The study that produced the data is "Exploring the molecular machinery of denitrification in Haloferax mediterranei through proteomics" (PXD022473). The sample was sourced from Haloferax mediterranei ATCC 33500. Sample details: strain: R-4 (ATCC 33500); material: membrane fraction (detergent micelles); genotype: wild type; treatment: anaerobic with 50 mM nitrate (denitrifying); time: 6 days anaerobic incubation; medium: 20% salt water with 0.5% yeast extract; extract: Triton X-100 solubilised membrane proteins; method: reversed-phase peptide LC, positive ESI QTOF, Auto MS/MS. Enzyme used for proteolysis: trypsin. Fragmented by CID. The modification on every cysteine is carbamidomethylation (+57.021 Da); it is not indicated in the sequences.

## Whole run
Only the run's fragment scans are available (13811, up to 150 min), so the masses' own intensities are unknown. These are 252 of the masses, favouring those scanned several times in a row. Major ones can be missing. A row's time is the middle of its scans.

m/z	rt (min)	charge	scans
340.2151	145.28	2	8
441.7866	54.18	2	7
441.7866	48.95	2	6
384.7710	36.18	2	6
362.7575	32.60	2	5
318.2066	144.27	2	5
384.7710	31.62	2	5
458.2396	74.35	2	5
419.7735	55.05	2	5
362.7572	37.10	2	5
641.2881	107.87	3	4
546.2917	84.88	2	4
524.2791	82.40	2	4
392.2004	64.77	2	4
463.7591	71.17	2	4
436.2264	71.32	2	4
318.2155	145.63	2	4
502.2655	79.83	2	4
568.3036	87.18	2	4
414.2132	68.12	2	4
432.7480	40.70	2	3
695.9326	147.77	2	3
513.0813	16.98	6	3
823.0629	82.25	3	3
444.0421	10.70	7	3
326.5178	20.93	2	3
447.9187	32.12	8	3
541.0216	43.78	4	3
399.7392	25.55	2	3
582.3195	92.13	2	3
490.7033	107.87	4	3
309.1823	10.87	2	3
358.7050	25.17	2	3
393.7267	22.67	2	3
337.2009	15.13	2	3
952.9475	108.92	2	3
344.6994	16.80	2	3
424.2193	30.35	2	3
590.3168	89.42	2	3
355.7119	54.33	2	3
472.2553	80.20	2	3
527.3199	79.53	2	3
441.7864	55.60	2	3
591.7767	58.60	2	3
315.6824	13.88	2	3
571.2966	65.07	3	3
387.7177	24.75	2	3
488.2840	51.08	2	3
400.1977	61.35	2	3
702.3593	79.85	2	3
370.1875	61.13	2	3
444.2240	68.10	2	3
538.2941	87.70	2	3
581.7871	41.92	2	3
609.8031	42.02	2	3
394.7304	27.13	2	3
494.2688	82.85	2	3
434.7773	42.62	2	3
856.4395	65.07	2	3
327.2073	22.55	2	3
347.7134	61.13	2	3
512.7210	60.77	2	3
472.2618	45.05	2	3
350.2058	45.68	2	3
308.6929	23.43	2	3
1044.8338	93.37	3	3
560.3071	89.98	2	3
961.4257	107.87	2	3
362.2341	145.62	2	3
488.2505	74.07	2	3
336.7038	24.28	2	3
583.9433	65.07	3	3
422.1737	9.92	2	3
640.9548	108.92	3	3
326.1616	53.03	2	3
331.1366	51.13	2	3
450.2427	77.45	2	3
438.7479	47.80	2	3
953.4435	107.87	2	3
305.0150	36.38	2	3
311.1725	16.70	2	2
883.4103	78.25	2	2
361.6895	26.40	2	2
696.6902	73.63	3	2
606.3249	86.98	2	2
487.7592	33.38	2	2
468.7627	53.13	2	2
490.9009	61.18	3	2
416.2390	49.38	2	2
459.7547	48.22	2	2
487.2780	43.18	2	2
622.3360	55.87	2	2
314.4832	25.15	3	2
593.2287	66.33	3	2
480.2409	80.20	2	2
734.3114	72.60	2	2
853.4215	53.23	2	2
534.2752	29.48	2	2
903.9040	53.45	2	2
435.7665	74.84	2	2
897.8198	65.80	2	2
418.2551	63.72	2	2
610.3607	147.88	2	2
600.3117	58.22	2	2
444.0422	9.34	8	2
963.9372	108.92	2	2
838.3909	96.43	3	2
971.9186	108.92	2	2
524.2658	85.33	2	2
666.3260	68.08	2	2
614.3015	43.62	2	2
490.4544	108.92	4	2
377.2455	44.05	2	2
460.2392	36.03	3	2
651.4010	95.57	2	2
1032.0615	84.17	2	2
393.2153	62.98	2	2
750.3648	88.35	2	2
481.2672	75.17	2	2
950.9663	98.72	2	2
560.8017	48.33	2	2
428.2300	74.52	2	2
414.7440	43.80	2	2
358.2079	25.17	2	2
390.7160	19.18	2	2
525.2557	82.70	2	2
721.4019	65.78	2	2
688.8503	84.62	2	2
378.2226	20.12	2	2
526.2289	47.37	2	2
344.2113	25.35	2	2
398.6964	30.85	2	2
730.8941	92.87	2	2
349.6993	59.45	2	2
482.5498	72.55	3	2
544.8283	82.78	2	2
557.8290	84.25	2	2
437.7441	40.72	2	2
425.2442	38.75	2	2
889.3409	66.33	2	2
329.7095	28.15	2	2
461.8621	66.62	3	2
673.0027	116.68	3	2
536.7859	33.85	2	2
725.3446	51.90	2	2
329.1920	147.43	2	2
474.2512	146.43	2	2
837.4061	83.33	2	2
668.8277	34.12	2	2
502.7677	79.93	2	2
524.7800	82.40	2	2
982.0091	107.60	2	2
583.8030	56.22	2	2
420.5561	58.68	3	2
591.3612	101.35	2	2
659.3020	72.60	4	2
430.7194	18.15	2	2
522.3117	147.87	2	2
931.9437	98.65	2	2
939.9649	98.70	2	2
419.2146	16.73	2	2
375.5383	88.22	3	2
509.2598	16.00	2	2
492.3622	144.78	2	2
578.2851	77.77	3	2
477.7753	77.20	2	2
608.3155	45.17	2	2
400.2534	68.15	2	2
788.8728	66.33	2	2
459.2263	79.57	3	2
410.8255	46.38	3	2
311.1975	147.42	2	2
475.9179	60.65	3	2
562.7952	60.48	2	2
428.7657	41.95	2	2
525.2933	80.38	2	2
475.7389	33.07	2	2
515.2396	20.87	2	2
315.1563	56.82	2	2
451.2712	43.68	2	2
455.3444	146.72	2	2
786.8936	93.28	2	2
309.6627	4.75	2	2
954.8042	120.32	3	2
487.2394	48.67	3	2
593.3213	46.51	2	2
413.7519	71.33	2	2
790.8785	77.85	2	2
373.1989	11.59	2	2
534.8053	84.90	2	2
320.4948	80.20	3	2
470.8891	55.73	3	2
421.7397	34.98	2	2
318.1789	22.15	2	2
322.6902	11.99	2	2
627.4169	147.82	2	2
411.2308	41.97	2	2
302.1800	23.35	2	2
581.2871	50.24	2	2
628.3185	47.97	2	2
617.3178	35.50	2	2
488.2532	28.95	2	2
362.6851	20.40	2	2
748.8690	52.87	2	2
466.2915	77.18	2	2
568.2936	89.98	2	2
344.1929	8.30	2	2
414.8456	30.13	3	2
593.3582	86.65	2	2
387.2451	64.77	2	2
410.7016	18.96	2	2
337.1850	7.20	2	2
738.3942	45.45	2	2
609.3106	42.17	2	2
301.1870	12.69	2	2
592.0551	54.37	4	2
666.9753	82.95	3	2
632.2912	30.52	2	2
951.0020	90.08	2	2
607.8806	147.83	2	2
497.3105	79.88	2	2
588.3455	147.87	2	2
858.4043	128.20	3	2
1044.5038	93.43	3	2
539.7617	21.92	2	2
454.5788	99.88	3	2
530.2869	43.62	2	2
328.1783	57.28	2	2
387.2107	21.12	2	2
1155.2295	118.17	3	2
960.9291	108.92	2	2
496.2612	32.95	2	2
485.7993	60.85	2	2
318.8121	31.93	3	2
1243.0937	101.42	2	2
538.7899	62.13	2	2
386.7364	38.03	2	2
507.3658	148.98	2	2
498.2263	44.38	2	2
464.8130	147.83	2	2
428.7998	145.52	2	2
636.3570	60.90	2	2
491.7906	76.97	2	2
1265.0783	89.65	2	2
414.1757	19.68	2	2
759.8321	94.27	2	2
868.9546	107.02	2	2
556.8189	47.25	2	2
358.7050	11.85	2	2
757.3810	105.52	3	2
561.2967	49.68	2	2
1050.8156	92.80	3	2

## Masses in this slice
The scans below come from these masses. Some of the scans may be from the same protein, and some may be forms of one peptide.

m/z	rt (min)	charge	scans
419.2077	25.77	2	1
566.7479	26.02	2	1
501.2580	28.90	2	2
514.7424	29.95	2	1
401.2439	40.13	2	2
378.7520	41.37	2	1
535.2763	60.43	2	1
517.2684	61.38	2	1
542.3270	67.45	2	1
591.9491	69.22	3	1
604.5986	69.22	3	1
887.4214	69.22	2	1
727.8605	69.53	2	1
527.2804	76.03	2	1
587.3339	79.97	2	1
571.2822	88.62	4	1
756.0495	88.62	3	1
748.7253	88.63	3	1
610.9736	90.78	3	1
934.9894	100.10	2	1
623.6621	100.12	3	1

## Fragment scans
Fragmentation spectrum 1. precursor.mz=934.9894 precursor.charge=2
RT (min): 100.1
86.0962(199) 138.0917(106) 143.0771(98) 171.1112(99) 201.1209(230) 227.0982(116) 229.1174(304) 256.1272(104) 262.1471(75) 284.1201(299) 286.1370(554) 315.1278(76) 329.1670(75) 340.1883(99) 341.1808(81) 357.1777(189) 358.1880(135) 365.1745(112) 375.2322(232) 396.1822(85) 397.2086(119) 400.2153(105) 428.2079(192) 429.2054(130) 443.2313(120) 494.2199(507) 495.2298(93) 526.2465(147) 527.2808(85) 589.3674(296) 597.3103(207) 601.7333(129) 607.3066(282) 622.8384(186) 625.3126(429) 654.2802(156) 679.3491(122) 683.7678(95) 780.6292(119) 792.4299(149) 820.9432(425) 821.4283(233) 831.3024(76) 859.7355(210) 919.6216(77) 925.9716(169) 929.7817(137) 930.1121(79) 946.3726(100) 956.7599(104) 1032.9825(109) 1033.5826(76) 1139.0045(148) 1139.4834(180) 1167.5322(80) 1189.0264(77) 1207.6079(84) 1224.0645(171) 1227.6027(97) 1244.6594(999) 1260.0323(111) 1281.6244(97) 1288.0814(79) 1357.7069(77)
Proposed sequence: EVGPELPDGCLITLISR (0.90)
From: NAD-dependent epimerase/dehydratase family protein (kefC, I3R641)
Fragment ions: y2 at 262.1471 | y3 at 375.2322 | y5 at 589.3674 | y11 at 1244.6594 | y11(2+) at 622.8384 | y14(2+) at 792.4299 | y15(2+) at 820.9432 | b2 at 229.1174 | b3 at 286.1370 | b6 at 625.3126 | b11 at 1167.5322 | b5-18 at 494.2199 | b6-18 at 607.3066 | a2 at 201.1209 | precursor-18(2+) at 925.9716 | PEL internal at 340.1883 | GPEL internal at 397.2086 | imm L/I at 86.0962

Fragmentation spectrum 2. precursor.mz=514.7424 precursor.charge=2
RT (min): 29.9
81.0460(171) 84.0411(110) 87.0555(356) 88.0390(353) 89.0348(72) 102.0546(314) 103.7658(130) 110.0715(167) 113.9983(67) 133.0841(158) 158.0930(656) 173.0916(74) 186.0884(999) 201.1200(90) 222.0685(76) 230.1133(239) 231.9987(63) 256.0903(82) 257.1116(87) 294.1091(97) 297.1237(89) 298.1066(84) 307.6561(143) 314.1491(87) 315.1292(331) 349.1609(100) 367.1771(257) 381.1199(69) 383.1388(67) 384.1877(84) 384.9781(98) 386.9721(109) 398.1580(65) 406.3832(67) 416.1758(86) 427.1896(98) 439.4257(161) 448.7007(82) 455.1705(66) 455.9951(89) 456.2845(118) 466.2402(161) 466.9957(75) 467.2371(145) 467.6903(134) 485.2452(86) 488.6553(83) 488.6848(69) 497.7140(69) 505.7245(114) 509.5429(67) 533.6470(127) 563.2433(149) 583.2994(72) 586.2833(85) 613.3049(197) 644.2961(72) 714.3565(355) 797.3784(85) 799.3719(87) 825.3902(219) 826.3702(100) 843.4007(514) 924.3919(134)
Proposed sequence: NAETFVHPN (0.99)
From: NAD-dependent epimerase/dehydratase family protein (kefC, I3R641)
Fragment ions: y2 at 230.1133 | y3 at 367.1771 | y4 at 466.2402 | y5 at 613.3049 | y6 at 714.3565 | y7 at 843.4007 | b2 at 186.0884 | b3 at 315.1292 | b4 at 416.1758 | b5 at 563.2433 | b7 at 799.3719 | y3-18 at 349.1609 | y7-18 at 825.3902 | y7-17 at 826.3702 | b3-18 at 297.1237 | b3-17 at 298.1066 | b6-18 at 644.2961 | a1 at 87.0555 | a2 at 158.0930 | imm E at 102.0546 | imm H at 110.0715

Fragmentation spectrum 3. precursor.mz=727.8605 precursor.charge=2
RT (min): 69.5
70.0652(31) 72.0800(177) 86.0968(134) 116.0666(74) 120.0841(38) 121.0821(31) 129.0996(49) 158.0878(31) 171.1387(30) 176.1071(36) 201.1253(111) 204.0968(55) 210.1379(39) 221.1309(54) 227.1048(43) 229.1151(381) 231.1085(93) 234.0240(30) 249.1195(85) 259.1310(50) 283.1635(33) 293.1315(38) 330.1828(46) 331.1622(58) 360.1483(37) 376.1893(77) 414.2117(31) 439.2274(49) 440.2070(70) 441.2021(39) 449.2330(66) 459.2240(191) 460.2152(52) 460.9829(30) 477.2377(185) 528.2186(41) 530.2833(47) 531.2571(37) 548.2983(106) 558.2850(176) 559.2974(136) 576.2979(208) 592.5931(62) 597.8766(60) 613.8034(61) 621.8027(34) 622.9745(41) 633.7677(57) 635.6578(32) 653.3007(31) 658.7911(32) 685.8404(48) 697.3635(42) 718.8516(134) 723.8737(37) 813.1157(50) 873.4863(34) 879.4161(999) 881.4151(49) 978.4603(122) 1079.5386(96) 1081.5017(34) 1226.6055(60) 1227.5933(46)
Proposed sequence: VEFTVPEVDYTR (0.90)
From: Protein-export membrane protein SecF (secF, I3R6A0)
Fragment ions: y3 at 439.2274 | y7 at 879.4161 | y7(2+) at 440.2070 | y9 at 1079.5386 | y10 at 1226.6055 | y10(2+) at 613.8034 | b2 at 229.1151 | b3 at 376.1893 | b4 at 477.2377 | b5 at 576.2979 | y9-18(2+) at 531.2571 | b4-18 at 459.2240 | b5-18 at 558.2850 | a2 at 201.1253 | precursor-18(2+) at 718.8516 | imm P at 70.0652 | imm V at 72.0800

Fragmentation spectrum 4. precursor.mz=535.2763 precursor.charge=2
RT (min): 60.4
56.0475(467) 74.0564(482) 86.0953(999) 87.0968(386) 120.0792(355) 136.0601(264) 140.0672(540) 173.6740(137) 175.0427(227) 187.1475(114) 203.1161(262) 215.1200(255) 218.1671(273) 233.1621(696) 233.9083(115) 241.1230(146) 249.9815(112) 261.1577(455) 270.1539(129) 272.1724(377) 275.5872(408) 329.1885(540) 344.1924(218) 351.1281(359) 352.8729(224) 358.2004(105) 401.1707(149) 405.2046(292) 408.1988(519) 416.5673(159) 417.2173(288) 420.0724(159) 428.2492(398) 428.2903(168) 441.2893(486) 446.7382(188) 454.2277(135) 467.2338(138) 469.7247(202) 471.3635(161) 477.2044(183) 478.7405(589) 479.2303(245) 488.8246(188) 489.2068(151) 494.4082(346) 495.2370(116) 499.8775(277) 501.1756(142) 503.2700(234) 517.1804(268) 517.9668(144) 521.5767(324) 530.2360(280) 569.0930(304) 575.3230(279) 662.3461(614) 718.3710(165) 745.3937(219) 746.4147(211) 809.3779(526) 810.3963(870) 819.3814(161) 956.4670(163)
Proposed sequence: LFM[Oxidation]SFVGPR (0.98)
From: NAD-dependent epimerase/dehydratase family protein (kefC, I3R641)
Fragment ions: y2 at 272.1724 | y3 at 329.1885 | y5 at 575.3230 | y7(2+) at 405.2046 | y8 at 956.4670 | y8(2+) at 478.7405 | b2 at 261.1577 | b3 at 408.1988 | b4 at 495.2370 | y8-64(2+) at 446.7382 | y8-18(2+) at 469.7247 | a2 at 233.1621 | a4 at 467.2338 | imm L/I at 86.0953 | imm F at 120.0792

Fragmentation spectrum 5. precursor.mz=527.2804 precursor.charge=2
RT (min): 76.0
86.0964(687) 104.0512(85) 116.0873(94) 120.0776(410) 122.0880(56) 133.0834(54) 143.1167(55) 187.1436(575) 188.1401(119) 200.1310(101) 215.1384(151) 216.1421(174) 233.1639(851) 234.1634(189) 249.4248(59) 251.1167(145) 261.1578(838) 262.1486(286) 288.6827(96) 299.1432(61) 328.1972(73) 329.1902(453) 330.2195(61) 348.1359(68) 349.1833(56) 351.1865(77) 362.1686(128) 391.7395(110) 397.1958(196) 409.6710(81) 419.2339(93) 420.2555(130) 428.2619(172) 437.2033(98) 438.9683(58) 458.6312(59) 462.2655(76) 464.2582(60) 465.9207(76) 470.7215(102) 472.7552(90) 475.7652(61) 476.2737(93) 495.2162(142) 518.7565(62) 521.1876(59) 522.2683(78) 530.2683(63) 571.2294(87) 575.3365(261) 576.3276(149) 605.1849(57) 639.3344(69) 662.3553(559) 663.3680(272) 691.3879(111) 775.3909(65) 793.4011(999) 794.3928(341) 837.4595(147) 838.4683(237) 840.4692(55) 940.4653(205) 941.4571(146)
Against scan 4, this peptide measures about 15.99 Da lighter. The peaks in common include that scan's b2, y3 and y5. Shifted by that mass: that scan's y8 to 940.4653.
Proposed sequence: LFMSFVGPR (0.99)
From: NAD-dependent epimerase/dehydratase family protein (kefC, I3R641)
Fragment ions: y3 at 329.1902 | y4 at 428.2619 | y5 at 575.3365 | y6 at 662.3553 | y7 at 793.4011 | y7(2+) at 397.1958 | y8 at 940.4653 | b2 at 261.1578 | y7-18 at 775.3909 | a2 at 233.1639 | precursor-17(2+) at 518.7565 | imm L/I at 86.0964 | imm M at 104.0512 | imm F at 120.0776

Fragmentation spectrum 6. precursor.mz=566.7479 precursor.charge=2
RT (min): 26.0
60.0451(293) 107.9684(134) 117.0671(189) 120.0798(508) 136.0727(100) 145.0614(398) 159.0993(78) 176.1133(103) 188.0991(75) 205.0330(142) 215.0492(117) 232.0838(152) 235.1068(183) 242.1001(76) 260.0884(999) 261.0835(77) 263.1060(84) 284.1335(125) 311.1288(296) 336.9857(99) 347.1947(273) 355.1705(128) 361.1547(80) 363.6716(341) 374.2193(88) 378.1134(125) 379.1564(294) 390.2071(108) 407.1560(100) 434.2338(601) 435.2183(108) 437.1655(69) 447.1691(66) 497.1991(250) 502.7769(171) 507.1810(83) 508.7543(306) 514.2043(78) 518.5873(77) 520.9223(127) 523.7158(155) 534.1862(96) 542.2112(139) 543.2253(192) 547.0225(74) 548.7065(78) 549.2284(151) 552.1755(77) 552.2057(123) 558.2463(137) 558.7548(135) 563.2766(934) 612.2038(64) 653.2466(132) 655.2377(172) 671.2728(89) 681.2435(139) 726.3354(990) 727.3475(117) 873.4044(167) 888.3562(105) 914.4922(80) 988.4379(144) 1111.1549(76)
Proposed sequence: SGDFYESTAR (0.99)
From: Protein-export membrane protein SecF (secF, I3R6A0)
Fragment ions: y4 at 434.2338 | y5 at 563.2766 | y6 at 726.3354 | y6(2+) at 363.6716 | y7 at 873.4044 | y8 at 988.4379 | b2 at 145.0614 | b3 at 260.0884 | b4 at 407.1560 | b5-18 at 552.2057 | b6-18 at 681.2435 | a1 at 60.0451 | a2 at 117.0671 | precursor-17(2+) at 558.2463 | imm F at 120.0798 | imm Y at 136.0727

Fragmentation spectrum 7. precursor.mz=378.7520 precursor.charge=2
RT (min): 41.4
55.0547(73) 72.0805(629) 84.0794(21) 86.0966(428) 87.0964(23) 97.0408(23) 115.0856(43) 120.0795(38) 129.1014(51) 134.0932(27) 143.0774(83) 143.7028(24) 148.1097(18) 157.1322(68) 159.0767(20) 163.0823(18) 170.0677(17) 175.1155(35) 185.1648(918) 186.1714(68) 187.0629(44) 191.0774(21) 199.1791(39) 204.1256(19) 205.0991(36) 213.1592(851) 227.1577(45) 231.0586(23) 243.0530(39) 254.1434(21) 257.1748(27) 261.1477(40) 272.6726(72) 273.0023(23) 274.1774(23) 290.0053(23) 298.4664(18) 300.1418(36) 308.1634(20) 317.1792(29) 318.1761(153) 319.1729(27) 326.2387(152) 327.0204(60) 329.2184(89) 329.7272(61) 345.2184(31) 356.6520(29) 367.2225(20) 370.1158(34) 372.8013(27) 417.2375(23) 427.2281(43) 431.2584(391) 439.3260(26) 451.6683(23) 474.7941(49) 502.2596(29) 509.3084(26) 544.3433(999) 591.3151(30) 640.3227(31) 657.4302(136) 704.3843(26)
Proposed sequence: VLIIGGGK (0.90)
From: NAD-dependent epimerase/dehydratase family protein (kefC, I3R641)
Fragment ions: y4 at 318.1761 | y5 at 431.2584 | y6 at 544.3433 | y6(2+) at 272.6726 | y7 at 657.4302 | y7(2+) at 329.2184 | b2 at 213.1592 | b3 at 326.2387 | b4 at 439.3260 | y1-18 at 129.1014 | a2 at 185.1648 | imm V at 72.0805 | imm K-17 at 84.0794 | imm L/I at 86.0966

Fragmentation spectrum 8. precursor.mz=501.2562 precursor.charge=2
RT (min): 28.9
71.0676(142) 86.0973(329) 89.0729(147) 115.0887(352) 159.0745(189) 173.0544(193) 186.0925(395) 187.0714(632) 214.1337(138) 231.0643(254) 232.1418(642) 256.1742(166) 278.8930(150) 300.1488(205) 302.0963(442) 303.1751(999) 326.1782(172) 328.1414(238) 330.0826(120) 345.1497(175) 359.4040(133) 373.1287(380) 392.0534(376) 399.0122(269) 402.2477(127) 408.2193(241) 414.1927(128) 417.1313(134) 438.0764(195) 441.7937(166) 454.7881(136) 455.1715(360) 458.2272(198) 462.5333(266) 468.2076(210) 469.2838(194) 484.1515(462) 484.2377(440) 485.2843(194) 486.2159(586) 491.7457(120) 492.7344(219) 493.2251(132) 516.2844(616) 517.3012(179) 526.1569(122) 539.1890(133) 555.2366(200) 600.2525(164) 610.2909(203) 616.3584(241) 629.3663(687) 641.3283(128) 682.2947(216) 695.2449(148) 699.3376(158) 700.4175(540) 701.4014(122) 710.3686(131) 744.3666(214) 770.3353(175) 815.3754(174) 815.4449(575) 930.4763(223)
Proposed sequence: ADDALNVAGR (0.90)
From: acetate--CoA ligase (acs, I3R539)
Fragment ions: y2 at 232.1418 | y3 at 303.1751 | y4 at 402.2477 | y5 at 516.2844 | y6 at 629.3663 | y7 at 700.4175 | y8 at 815.4449 | y8(2+) at 408.2193 | y9 at 930.4763 | b2 at 187.0714 | b3 at 302.0963 | b4 at 373.1287 | b5 at 486.2159 | b6 at 600.2525 | b7 at 699.3376 | b5-18 at 468.2076 | b7-17 at 682.2947 | a2 at 159.0745 | precursor-17(2+) at 492.7344 | DALN internal at 414.1927 | imm L/I at 86.0973

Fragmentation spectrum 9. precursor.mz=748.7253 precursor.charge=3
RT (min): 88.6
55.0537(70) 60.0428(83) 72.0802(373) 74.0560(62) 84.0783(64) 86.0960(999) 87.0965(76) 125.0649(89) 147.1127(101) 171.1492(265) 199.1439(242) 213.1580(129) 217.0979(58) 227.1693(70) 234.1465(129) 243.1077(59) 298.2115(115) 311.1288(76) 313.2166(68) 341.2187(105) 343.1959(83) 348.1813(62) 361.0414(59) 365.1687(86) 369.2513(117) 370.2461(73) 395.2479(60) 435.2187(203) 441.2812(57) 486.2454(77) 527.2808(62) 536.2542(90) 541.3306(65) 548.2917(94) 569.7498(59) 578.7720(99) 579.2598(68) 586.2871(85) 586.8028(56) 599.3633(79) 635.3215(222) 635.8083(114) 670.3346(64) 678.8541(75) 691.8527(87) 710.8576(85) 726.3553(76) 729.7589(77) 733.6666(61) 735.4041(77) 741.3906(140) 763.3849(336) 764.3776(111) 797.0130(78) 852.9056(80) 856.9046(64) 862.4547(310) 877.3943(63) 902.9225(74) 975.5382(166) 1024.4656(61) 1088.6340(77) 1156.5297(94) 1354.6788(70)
Proposed sequence: VVVAATGDDDVNLLVSQLSNSK (0.99)
From: NAD-dependent epimerase/dehydratase family protein (kefC, I3R641)
Fragment ions: y1 at 147.1127 | y2 at 234.1465 | y3 at 348.1813 | y4 at 435.2187 | y7 at 763.3849 | y8 at 862.4547 | y9 at 975.5382 | y10 at 1088.6340 | b2 at 199.1439 | b3 at 298.2115 | b4 at 369.2513 | b6 at 541.3306 | b12 at 1156.5297 | a2 at 171.1492 | LV internal at 213.1580 | NLL internal at 341.2187 | VAAT internal at 343.1959 | imm V at 72.0802 | imm L/I at 86.0960

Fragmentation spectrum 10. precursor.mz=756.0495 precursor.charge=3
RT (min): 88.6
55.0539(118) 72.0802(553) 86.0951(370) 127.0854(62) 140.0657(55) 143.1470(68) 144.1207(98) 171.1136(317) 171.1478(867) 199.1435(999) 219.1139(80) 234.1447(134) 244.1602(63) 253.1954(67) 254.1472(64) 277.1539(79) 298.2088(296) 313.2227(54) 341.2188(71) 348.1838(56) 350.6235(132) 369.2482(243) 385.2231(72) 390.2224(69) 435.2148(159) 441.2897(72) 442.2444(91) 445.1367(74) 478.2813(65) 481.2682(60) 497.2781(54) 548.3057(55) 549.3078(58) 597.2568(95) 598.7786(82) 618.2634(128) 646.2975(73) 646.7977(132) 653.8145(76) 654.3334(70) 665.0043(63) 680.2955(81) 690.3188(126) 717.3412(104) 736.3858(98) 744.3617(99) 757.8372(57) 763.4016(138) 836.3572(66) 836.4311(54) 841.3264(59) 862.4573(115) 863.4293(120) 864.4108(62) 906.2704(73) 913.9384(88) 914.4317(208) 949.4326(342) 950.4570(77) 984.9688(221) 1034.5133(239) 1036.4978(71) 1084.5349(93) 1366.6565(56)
Against scan 9, the neutral mass is about 21.97 Da heavier. Recurring here: scan 9's b2, b3, b4, y2, y3, y4, y7 and y8.
Proposed sequence: VVVAATGDDDVNLLVSQLSNSK and a sodium ion in place of a proton (+21.982 Da), position not fixed by the fragments (0.90)
From: NAD-dependent epimerase/dehydratase family protein (kefC, I3R641)
Fragment ions: y2 at 234.1447 | y3 at 348.1838 | y4 at 435.2148 | y5 at 548.3057 | y7 at 763.4016 | y8 at 862.4573 | y16(2+) at 863.4293 | y17(2+) at 913.9384 | y19(2+) at 984.9688 | y20(2+) at 1034.5133 | b2 at 199.1435 | b3 at 298.2088 | b4 at 369.2482 | a2 at 171.1478 | VA internal at 171.1136 | NLL internal at 341.2188 | imm V at 72.0802 | imm L/I at 86.0951

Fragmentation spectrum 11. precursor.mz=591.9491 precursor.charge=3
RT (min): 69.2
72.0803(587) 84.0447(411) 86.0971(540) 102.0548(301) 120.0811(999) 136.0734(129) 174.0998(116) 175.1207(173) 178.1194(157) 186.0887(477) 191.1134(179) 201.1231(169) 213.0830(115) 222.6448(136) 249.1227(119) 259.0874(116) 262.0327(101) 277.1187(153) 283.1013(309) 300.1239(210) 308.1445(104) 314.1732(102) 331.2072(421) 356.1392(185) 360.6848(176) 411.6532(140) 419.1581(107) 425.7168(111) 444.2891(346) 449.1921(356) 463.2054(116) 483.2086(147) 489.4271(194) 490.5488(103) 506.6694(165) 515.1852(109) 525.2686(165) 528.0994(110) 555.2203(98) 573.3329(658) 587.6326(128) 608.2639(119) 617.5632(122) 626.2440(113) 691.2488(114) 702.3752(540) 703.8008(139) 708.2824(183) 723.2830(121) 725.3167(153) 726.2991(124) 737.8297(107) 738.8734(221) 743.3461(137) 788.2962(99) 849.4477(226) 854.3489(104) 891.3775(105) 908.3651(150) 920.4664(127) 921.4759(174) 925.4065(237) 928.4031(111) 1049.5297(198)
Proposed sequence: ANNPDNVEAFEELGVR (0.99)
From: NAD-dependent epimerase/dehydratase family protein (kefC, I3R641)
Fragment ions: y1 at 175.1207 | y3 at 331.2072 | y4 at 444.2891 | y5 at 573.3329 | y6 at 702.3752 | y7 at 849.4477 | y8 at 920.4664 | y9 at 1049.5297 | y9(2+) at 525.2686 | b2 at 186.0887 | b6 at 626.2440 | b7 at 725.3167 | b8 at 854.3489 | b9 at 925.4065 | b3-17 at 283.1013 | b7-17 at 708.2824 | b9-17 at 908.3651 | FE-28 internal at 249.1227 | FE internal at 277.1187 | imm V at 72.0803 | imm E-18 at 84.0447 | imm L/I at 86.0971 | imm E at 102.0548 | imm F at 120.0811

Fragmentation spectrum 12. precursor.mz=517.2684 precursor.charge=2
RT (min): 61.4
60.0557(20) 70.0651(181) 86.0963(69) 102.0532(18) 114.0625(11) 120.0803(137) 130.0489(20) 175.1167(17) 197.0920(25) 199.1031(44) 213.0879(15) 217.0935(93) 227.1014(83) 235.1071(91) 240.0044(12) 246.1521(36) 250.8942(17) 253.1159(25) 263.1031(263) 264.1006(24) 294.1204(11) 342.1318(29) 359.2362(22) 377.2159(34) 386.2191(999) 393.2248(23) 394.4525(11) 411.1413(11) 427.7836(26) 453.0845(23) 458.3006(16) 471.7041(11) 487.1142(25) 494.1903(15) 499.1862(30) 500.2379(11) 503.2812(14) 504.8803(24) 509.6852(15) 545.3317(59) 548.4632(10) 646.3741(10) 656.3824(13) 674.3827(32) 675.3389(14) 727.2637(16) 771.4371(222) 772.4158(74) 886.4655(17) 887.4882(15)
Proposed sequence: FDPESVLAR (0.99)
From: NAD-dependent epimerase/dehydratase family protein (kefC, I3R641)
Fragment ions: y1 at 175.1167 | y2 at 246.1521 | y3 at 359.2362 | y4 at 458.3006 | y5 at 545.3317 | y6 at 674.3827 | y7 at 771.4371 | y7(2+) at 386.2191 | y8 at 886.4655 | b2 at 263.1031 | y6-18 at 656.3824 | y7-18(2+) at 377.2159 | a2 at 235.1071 | PE internal at 227.1014 | imm P at 70.0651 | imm L/I at 86.0963 | imm E at 102.0532 | imm F at 120.0803

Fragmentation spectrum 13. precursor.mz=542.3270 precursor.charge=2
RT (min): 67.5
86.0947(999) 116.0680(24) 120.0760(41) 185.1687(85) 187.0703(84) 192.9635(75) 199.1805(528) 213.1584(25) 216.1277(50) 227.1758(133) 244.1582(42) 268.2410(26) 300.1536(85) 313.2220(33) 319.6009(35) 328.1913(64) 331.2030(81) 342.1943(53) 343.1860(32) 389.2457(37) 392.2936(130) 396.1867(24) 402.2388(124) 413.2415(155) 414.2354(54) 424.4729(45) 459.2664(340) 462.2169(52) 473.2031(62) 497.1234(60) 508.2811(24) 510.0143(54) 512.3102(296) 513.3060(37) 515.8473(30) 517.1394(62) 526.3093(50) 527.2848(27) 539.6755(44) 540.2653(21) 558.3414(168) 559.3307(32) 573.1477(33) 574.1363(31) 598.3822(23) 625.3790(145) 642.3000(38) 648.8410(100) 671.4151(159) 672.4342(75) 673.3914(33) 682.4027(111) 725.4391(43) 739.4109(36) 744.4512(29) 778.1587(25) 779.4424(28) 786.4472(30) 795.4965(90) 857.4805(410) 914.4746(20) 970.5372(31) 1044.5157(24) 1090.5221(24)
Proposed sequence: LIDALVGAVGR (0.99)
From: NAD(P)/FAD-dependent oxidoreductase (hemY, I3R726)
Fragment ions: y3 at 331.2030 | y4 at 402.2388 | y5 at 459.2664 | y6 at 558.3414 | y7 at 671.4151 | y9 at 857.4805 | b2 at 227.1758 | b4 at 413.2415 | b7 at 682.4027 | y8-17 at 725.4391 | a2 at 199.1805 | DA internal at 187.0703 | LV internal at 213.1584 | IDA internal at 300.1536 | imm L/I at 86.0947

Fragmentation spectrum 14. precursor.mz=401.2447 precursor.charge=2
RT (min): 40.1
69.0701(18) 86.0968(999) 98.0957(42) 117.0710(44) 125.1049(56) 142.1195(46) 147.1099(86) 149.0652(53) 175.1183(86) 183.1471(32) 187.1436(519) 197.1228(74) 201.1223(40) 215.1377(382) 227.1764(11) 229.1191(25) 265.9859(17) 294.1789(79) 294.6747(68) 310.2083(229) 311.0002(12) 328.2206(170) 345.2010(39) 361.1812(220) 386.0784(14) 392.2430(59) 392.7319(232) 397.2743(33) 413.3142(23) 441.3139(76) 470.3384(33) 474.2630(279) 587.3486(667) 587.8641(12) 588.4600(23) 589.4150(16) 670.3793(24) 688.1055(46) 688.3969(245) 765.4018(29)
Proposed sequence: ITIIGER (0.99)
From: NAD-dependent epimerase/dehydratase family protein (kefC, I3R641)
Fragment ions: y1 at 175.1183 | y3 at 361.1812 | y4 at 474.2630 | y5 at 587.3486 | y5(2+) at 294.1789 | y6 at 688.3969 | b2 at 215.1377 | b3 at 328.2206 | y6-18 at 670.3793 | b3-18 at 310.2083 | a2 at 187.1436 | precursor-18(2+) at 392.2430 | precursor-17(2+) at 392.7319 | II internal at 227.1764 | imm L/I at 86.0968

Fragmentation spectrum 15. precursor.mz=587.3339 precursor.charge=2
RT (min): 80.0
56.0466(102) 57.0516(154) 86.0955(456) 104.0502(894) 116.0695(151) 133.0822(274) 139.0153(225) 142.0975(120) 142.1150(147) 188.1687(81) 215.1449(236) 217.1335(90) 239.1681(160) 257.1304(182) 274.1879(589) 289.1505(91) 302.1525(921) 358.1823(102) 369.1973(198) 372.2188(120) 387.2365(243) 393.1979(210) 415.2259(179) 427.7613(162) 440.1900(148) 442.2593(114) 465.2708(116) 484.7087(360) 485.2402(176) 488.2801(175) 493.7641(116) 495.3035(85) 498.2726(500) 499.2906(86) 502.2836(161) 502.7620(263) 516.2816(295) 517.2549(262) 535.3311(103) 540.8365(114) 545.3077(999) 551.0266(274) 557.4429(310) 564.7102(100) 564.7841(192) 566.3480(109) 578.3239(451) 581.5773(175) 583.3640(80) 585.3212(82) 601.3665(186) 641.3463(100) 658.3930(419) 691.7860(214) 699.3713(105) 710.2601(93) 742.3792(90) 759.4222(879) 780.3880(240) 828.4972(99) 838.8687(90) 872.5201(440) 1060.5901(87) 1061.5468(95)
Proposed sequence: LGMLTLGVDVR (0.99)
From: NAD(P)/FAD-dependent oxidoreductase (hemY, I3R726)
Fragment ions: y2 at 274.1879 | y4 at 488.2801 | y5 at 545.3077 | y6 at 658.3930 | y7 at 759.4222 | y8 at 872.5201 | y9(2+) at 502.2836 | y10 at 1060.5901 | b3 at 302.1525 | b5 at 516.2816 | y8-18(2+) at 427.7613 | y9-17(2+) at 493.7641 | b5-18 at 498.2726 | precursor-18(2+) at 578.3239 | imm L/I at 86.0955 | imm M at 104.0502

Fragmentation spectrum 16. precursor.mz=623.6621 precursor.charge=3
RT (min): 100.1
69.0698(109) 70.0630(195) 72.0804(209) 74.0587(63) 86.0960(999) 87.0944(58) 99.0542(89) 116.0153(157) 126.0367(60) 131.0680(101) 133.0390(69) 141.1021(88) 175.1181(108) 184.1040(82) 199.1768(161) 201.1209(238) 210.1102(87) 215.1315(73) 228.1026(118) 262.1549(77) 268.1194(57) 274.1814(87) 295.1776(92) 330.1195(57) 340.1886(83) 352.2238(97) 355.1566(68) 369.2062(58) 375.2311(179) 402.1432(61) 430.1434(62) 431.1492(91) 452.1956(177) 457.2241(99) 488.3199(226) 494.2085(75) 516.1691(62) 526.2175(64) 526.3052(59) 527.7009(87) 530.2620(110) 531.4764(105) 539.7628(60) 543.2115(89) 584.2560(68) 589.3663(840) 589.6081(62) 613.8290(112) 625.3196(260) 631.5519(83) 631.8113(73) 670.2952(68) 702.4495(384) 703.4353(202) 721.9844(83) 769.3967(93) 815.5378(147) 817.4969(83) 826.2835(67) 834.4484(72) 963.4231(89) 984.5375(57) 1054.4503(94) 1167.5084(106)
Same neutral mass as scan 1, in a different charge state and at about the same time. The peaks in common include that scan's b6, y2, y3 and y5.
Proposed sequence: EVGPELPDGCLITLISR (0.99)
From: NAD-dependent epimerase/dehydratase family protein (kefC, I3R641)
Fragment ions: y1 at 175.1181 | y2 at 262.1549 | y3 at 375.2311 | y4 at 488.3199 | y5 at 589.3663 | y6 at 702.4495 | y7 at 815.5378 | b6 at 625.3196 | b10 at 1054.4503 | y11-18(2+) at 613.8290 | a2 at 201.1209 | PEL internal at 340.1886 | imm P at 70.0630 | imm V at 72.0804 | imm T at 74.0587 | imm L/I at 86.0960

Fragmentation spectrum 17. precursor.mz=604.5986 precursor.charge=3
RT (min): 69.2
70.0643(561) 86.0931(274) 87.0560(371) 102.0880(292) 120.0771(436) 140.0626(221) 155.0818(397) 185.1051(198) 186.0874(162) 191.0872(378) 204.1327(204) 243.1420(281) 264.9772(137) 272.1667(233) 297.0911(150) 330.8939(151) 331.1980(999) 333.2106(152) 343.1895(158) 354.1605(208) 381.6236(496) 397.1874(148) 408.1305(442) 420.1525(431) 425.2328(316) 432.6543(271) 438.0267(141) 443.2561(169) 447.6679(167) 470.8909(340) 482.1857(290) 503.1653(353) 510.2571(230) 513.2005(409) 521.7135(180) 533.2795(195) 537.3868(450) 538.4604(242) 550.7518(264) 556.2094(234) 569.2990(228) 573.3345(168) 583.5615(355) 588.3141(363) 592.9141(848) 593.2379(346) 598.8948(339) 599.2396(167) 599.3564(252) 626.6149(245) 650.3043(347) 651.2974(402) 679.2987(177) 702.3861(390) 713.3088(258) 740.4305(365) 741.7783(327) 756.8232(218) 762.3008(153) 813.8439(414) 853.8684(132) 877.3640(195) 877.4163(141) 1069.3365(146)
Proposed sequence: ANNPDNVEAFEELGVR, carrying a calcium ion in place of two protons (+37.947 Da) at an undetermined site (0.40); alternatively something unlisted (0.60)
From: NAD-dependent epimerase/dehydratase family protein (kefC, I3R641), if the peptide is right
Fragment ions: y5 at 573.3345 | y6 at 702.3861 | y7(2+) at 425.2328 | y13(2+) at 756.8232 | y14(2+) at 813.8439 | b2 at 186.0874 | b4 at 397.1874 | imm P at 70.0643 | imm N at 87.0560

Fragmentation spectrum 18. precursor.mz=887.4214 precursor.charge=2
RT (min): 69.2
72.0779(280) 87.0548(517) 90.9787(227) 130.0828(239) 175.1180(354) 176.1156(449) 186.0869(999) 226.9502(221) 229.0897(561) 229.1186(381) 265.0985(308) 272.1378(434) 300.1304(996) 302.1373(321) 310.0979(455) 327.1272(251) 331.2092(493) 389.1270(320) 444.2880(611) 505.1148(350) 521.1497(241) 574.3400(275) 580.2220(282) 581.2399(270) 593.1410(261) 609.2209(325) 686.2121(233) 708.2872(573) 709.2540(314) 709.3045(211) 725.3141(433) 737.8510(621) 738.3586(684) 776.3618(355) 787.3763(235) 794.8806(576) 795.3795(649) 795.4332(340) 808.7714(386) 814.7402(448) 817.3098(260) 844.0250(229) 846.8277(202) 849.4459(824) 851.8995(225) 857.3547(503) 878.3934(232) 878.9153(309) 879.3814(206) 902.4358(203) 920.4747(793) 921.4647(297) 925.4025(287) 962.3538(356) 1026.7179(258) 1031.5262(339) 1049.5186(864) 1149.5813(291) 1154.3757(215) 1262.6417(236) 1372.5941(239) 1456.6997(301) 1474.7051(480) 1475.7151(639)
The same neutral mass as scan 11, at another charge and at about the same time. Shared peaks include that scan's b7, b9, y1, y3, y4, y7, y8 and y9.
Proposed sequence: ANNPDNVEAFEELGVR (0.99)
From: NAD-dependent epimerase/dehydratase family protein (kefC, I3R641)
Fragment ions: y1 at 175.1180 | y3 at 331.2092 | y4 at 444.2880 | y7 at 849.4459 | y8 at 920.4747 | y9 at 1049.5186 | y11 at 1262.6417 | y13 at 1474.7051 | y13(2+) at 737.8510 | y14(2+) at 794.8806 | y15(2+) at 851.8995 | b2 at 186.0869 | b3 at 300.1304 | b7 at 725.3141 | b9 at 925.4025 | y9-18 at 1031.5262 | y13-18 at 1456.6997 | b6-17 at 609.2209 | b7-17 at 708.2872 | a3 at 272.1378 | precursor-17(2+) at 878.9153 | NN internal at 229.0897 | VE internal at 229.1186 | NPD internal at 327.1272 | imm V at 72.0779 | imm N at 87.0548 | y13(2+) iso1 at 738.3586 | y14(2+) iso1 at 795.3795 | y13 iso1 at 1475.7151

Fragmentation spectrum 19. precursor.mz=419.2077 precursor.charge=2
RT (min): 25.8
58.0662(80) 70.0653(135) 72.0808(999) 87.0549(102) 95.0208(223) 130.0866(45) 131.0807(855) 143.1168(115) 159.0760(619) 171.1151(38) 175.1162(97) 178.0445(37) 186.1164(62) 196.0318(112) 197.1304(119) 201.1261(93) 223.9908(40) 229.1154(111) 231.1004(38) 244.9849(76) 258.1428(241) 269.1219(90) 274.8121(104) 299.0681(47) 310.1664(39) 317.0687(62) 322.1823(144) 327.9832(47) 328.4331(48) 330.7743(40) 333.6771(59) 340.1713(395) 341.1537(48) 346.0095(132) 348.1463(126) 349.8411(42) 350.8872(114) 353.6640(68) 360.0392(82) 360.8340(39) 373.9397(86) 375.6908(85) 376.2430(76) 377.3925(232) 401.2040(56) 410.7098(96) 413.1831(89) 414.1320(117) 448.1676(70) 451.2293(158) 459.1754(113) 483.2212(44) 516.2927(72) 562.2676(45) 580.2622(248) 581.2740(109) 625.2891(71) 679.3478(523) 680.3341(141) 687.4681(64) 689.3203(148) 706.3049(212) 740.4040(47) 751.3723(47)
Proposed sequence: SAVEEFR (0.99)
From: NAD(P)/FAD-dependent oxidoreductase (hemY, I3R726)
Fragment ions: y1 at 175.1162 | y2 at 322.1823 | y3 at 451.2293 | y4 at 580.2622 | y5 at 679.3478 | y5(2+) at 340.1713 | y6(2+) at 375.6908 | b2 at 159.0760 | b3 at 258.1428 | y4-18 at 562.2676 | a2 at 131.0807 | VE internal at 229.1154 | imm V at 72.0808

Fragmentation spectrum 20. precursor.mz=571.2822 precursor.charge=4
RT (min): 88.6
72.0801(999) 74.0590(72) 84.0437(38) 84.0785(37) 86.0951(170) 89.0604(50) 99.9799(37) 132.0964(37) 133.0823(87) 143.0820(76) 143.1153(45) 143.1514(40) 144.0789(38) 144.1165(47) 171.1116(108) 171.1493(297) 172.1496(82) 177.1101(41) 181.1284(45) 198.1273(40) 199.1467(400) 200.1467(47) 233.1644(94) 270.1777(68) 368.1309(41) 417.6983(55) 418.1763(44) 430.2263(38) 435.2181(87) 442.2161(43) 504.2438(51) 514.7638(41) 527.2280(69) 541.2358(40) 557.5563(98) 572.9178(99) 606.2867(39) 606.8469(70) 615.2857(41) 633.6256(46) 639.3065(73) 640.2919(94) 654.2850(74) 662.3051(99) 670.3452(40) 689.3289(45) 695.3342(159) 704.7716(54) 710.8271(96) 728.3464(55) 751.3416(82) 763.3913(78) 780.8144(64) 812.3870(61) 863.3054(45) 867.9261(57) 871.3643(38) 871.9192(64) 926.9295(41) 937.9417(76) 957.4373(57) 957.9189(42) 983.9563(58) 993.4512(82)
Proposed sequence: no confident match

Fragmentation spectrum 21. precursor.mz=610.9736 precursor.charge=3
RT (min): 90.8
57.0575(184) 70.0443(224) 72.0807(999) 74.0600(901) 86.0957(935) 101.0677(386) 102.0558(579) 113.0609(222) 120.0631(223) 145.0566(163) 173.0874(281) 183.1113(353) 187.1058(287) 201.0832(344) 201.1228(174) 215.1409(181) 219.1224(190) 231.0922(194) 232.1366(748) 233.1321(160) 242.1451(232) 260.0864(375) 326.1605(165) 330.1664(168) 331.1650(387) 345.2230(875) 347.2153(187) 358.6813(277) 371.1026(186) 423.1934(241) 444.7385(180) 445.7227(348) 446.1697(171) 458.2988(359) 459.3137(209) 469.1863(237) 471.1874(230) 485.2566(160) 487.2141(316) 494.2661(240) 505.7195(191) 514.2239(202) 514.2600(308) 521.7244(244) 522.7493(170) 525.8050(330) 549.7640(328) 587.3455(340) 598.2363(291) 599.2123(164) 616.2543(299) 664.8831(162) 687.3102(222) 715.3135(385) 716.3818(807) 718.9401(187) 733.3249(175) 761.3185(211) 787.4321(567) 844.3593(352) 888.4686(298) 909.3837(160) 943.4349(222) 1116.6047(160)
Proposed sequence: SGDVQEVEVTAEELIGR (0.99)
From: NAD-dependent epimerase/dehydratase family protein (kefC, I3R641)
Fragment ions: y2 at 232.1366 | y3 at 345.2230 | y4 at 458.2988 | y5 at 587.3455 | y6 at 716.3818 | y7 at 787.4321 | y8 at 888.4686 | y8(2+) at 444.7385 | y9(2+) at 494.2661 | y10 at 1116.6047 | b3 at 260.0864 | b5 at 487.2141 | b6 at 616.2543 | b7 at 715.3135 | b8 at 844.3593 | b9 at 943.4349 | b6-18 at 598.2363 | VT-18 internal at 183.1113 | VT internal at 201.1228 | EVT internal at 330.1664 | EELI internal at 485.2566 | imm V at 72.0807 | imm T at 74.0600 | imm L/I at 86.0957 | imm E at 102.0558

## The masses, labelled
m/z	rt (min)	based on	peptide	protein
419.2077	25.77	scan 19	SAVEEFR	hemY
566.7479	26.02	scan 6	SGDFYESTAR	secF
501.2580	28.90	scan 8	ADDALNVAGR	acs
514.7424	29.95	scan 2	NAETFVHPN	kefC
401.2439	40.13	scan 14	ITIIGER	kefC
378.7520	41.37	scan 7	VLIIGGGK	kefC
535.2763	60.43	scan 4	LFM[Oxidation]SFVGPR	kefC
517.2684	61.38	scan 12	FDPESVLAR	kefC
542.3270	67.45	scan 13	LIDALVGAVGR	hemY
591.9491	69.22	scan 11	ANNPDNVEAFEELGVR	kefC
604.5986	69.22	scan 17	ANNPDNVEAFEELGVR and a calcium ion in place of two protons (+37.947 Da), position not fixed by the fragments (only a guess)	kefC, if the peptide is right
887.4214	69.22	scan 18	ANNPDNVEAFEELGVR	kefC
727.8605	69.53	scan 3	VEFTVPEVDYTR	secF
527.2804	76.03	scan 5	LFMSFVGPR	kefC
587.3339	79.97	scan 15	LGMLTLGVDVR	hemY
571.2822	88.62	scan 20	unlabelled	-
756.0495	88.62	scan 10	VVVAATGDDDVNLLVSQLSNSK plus a sodium ion in place of a proton (+21.982 Da), site not determined	kefC
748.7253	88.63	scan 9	VVVAATGDDDVNLLVSQLSNSK	kefC
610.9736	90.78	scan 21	SGDVQEVEVTAEELIGR	kefC
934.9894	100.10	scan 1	EVGPELPDGCLITLISR	kefC
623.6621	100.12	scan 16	EVGPELPDGCLITLISR	kefC

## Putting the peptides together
- Scans 1, 2, 4, 5, 7, 9, 10, 11, 12, 14, 16, 18 and 21: 9 peptides of NAD-dependent epimerase/dehydratase family protein (kefC, I3R641). These scans cover residues 338-346, 420-427, 484-530, 561-577, 581-597, 616-622 and 627-635 of its 635 residues. Scan 17 may belong here too.
- Scans 3 and 6: 2 peptides of Protein-export membrane protein SecF (secF, I3R6A0). These scans cover residues 2-13 and 211-220 of its 287 residues.
- Scans 13, 15 and 19: 3 peptides of NAD(P)/FAD-dependent oxidoreductase (hemY, I3R726). These scans cover residues 113-123, 208-218 and 365-371 of its 435 residues.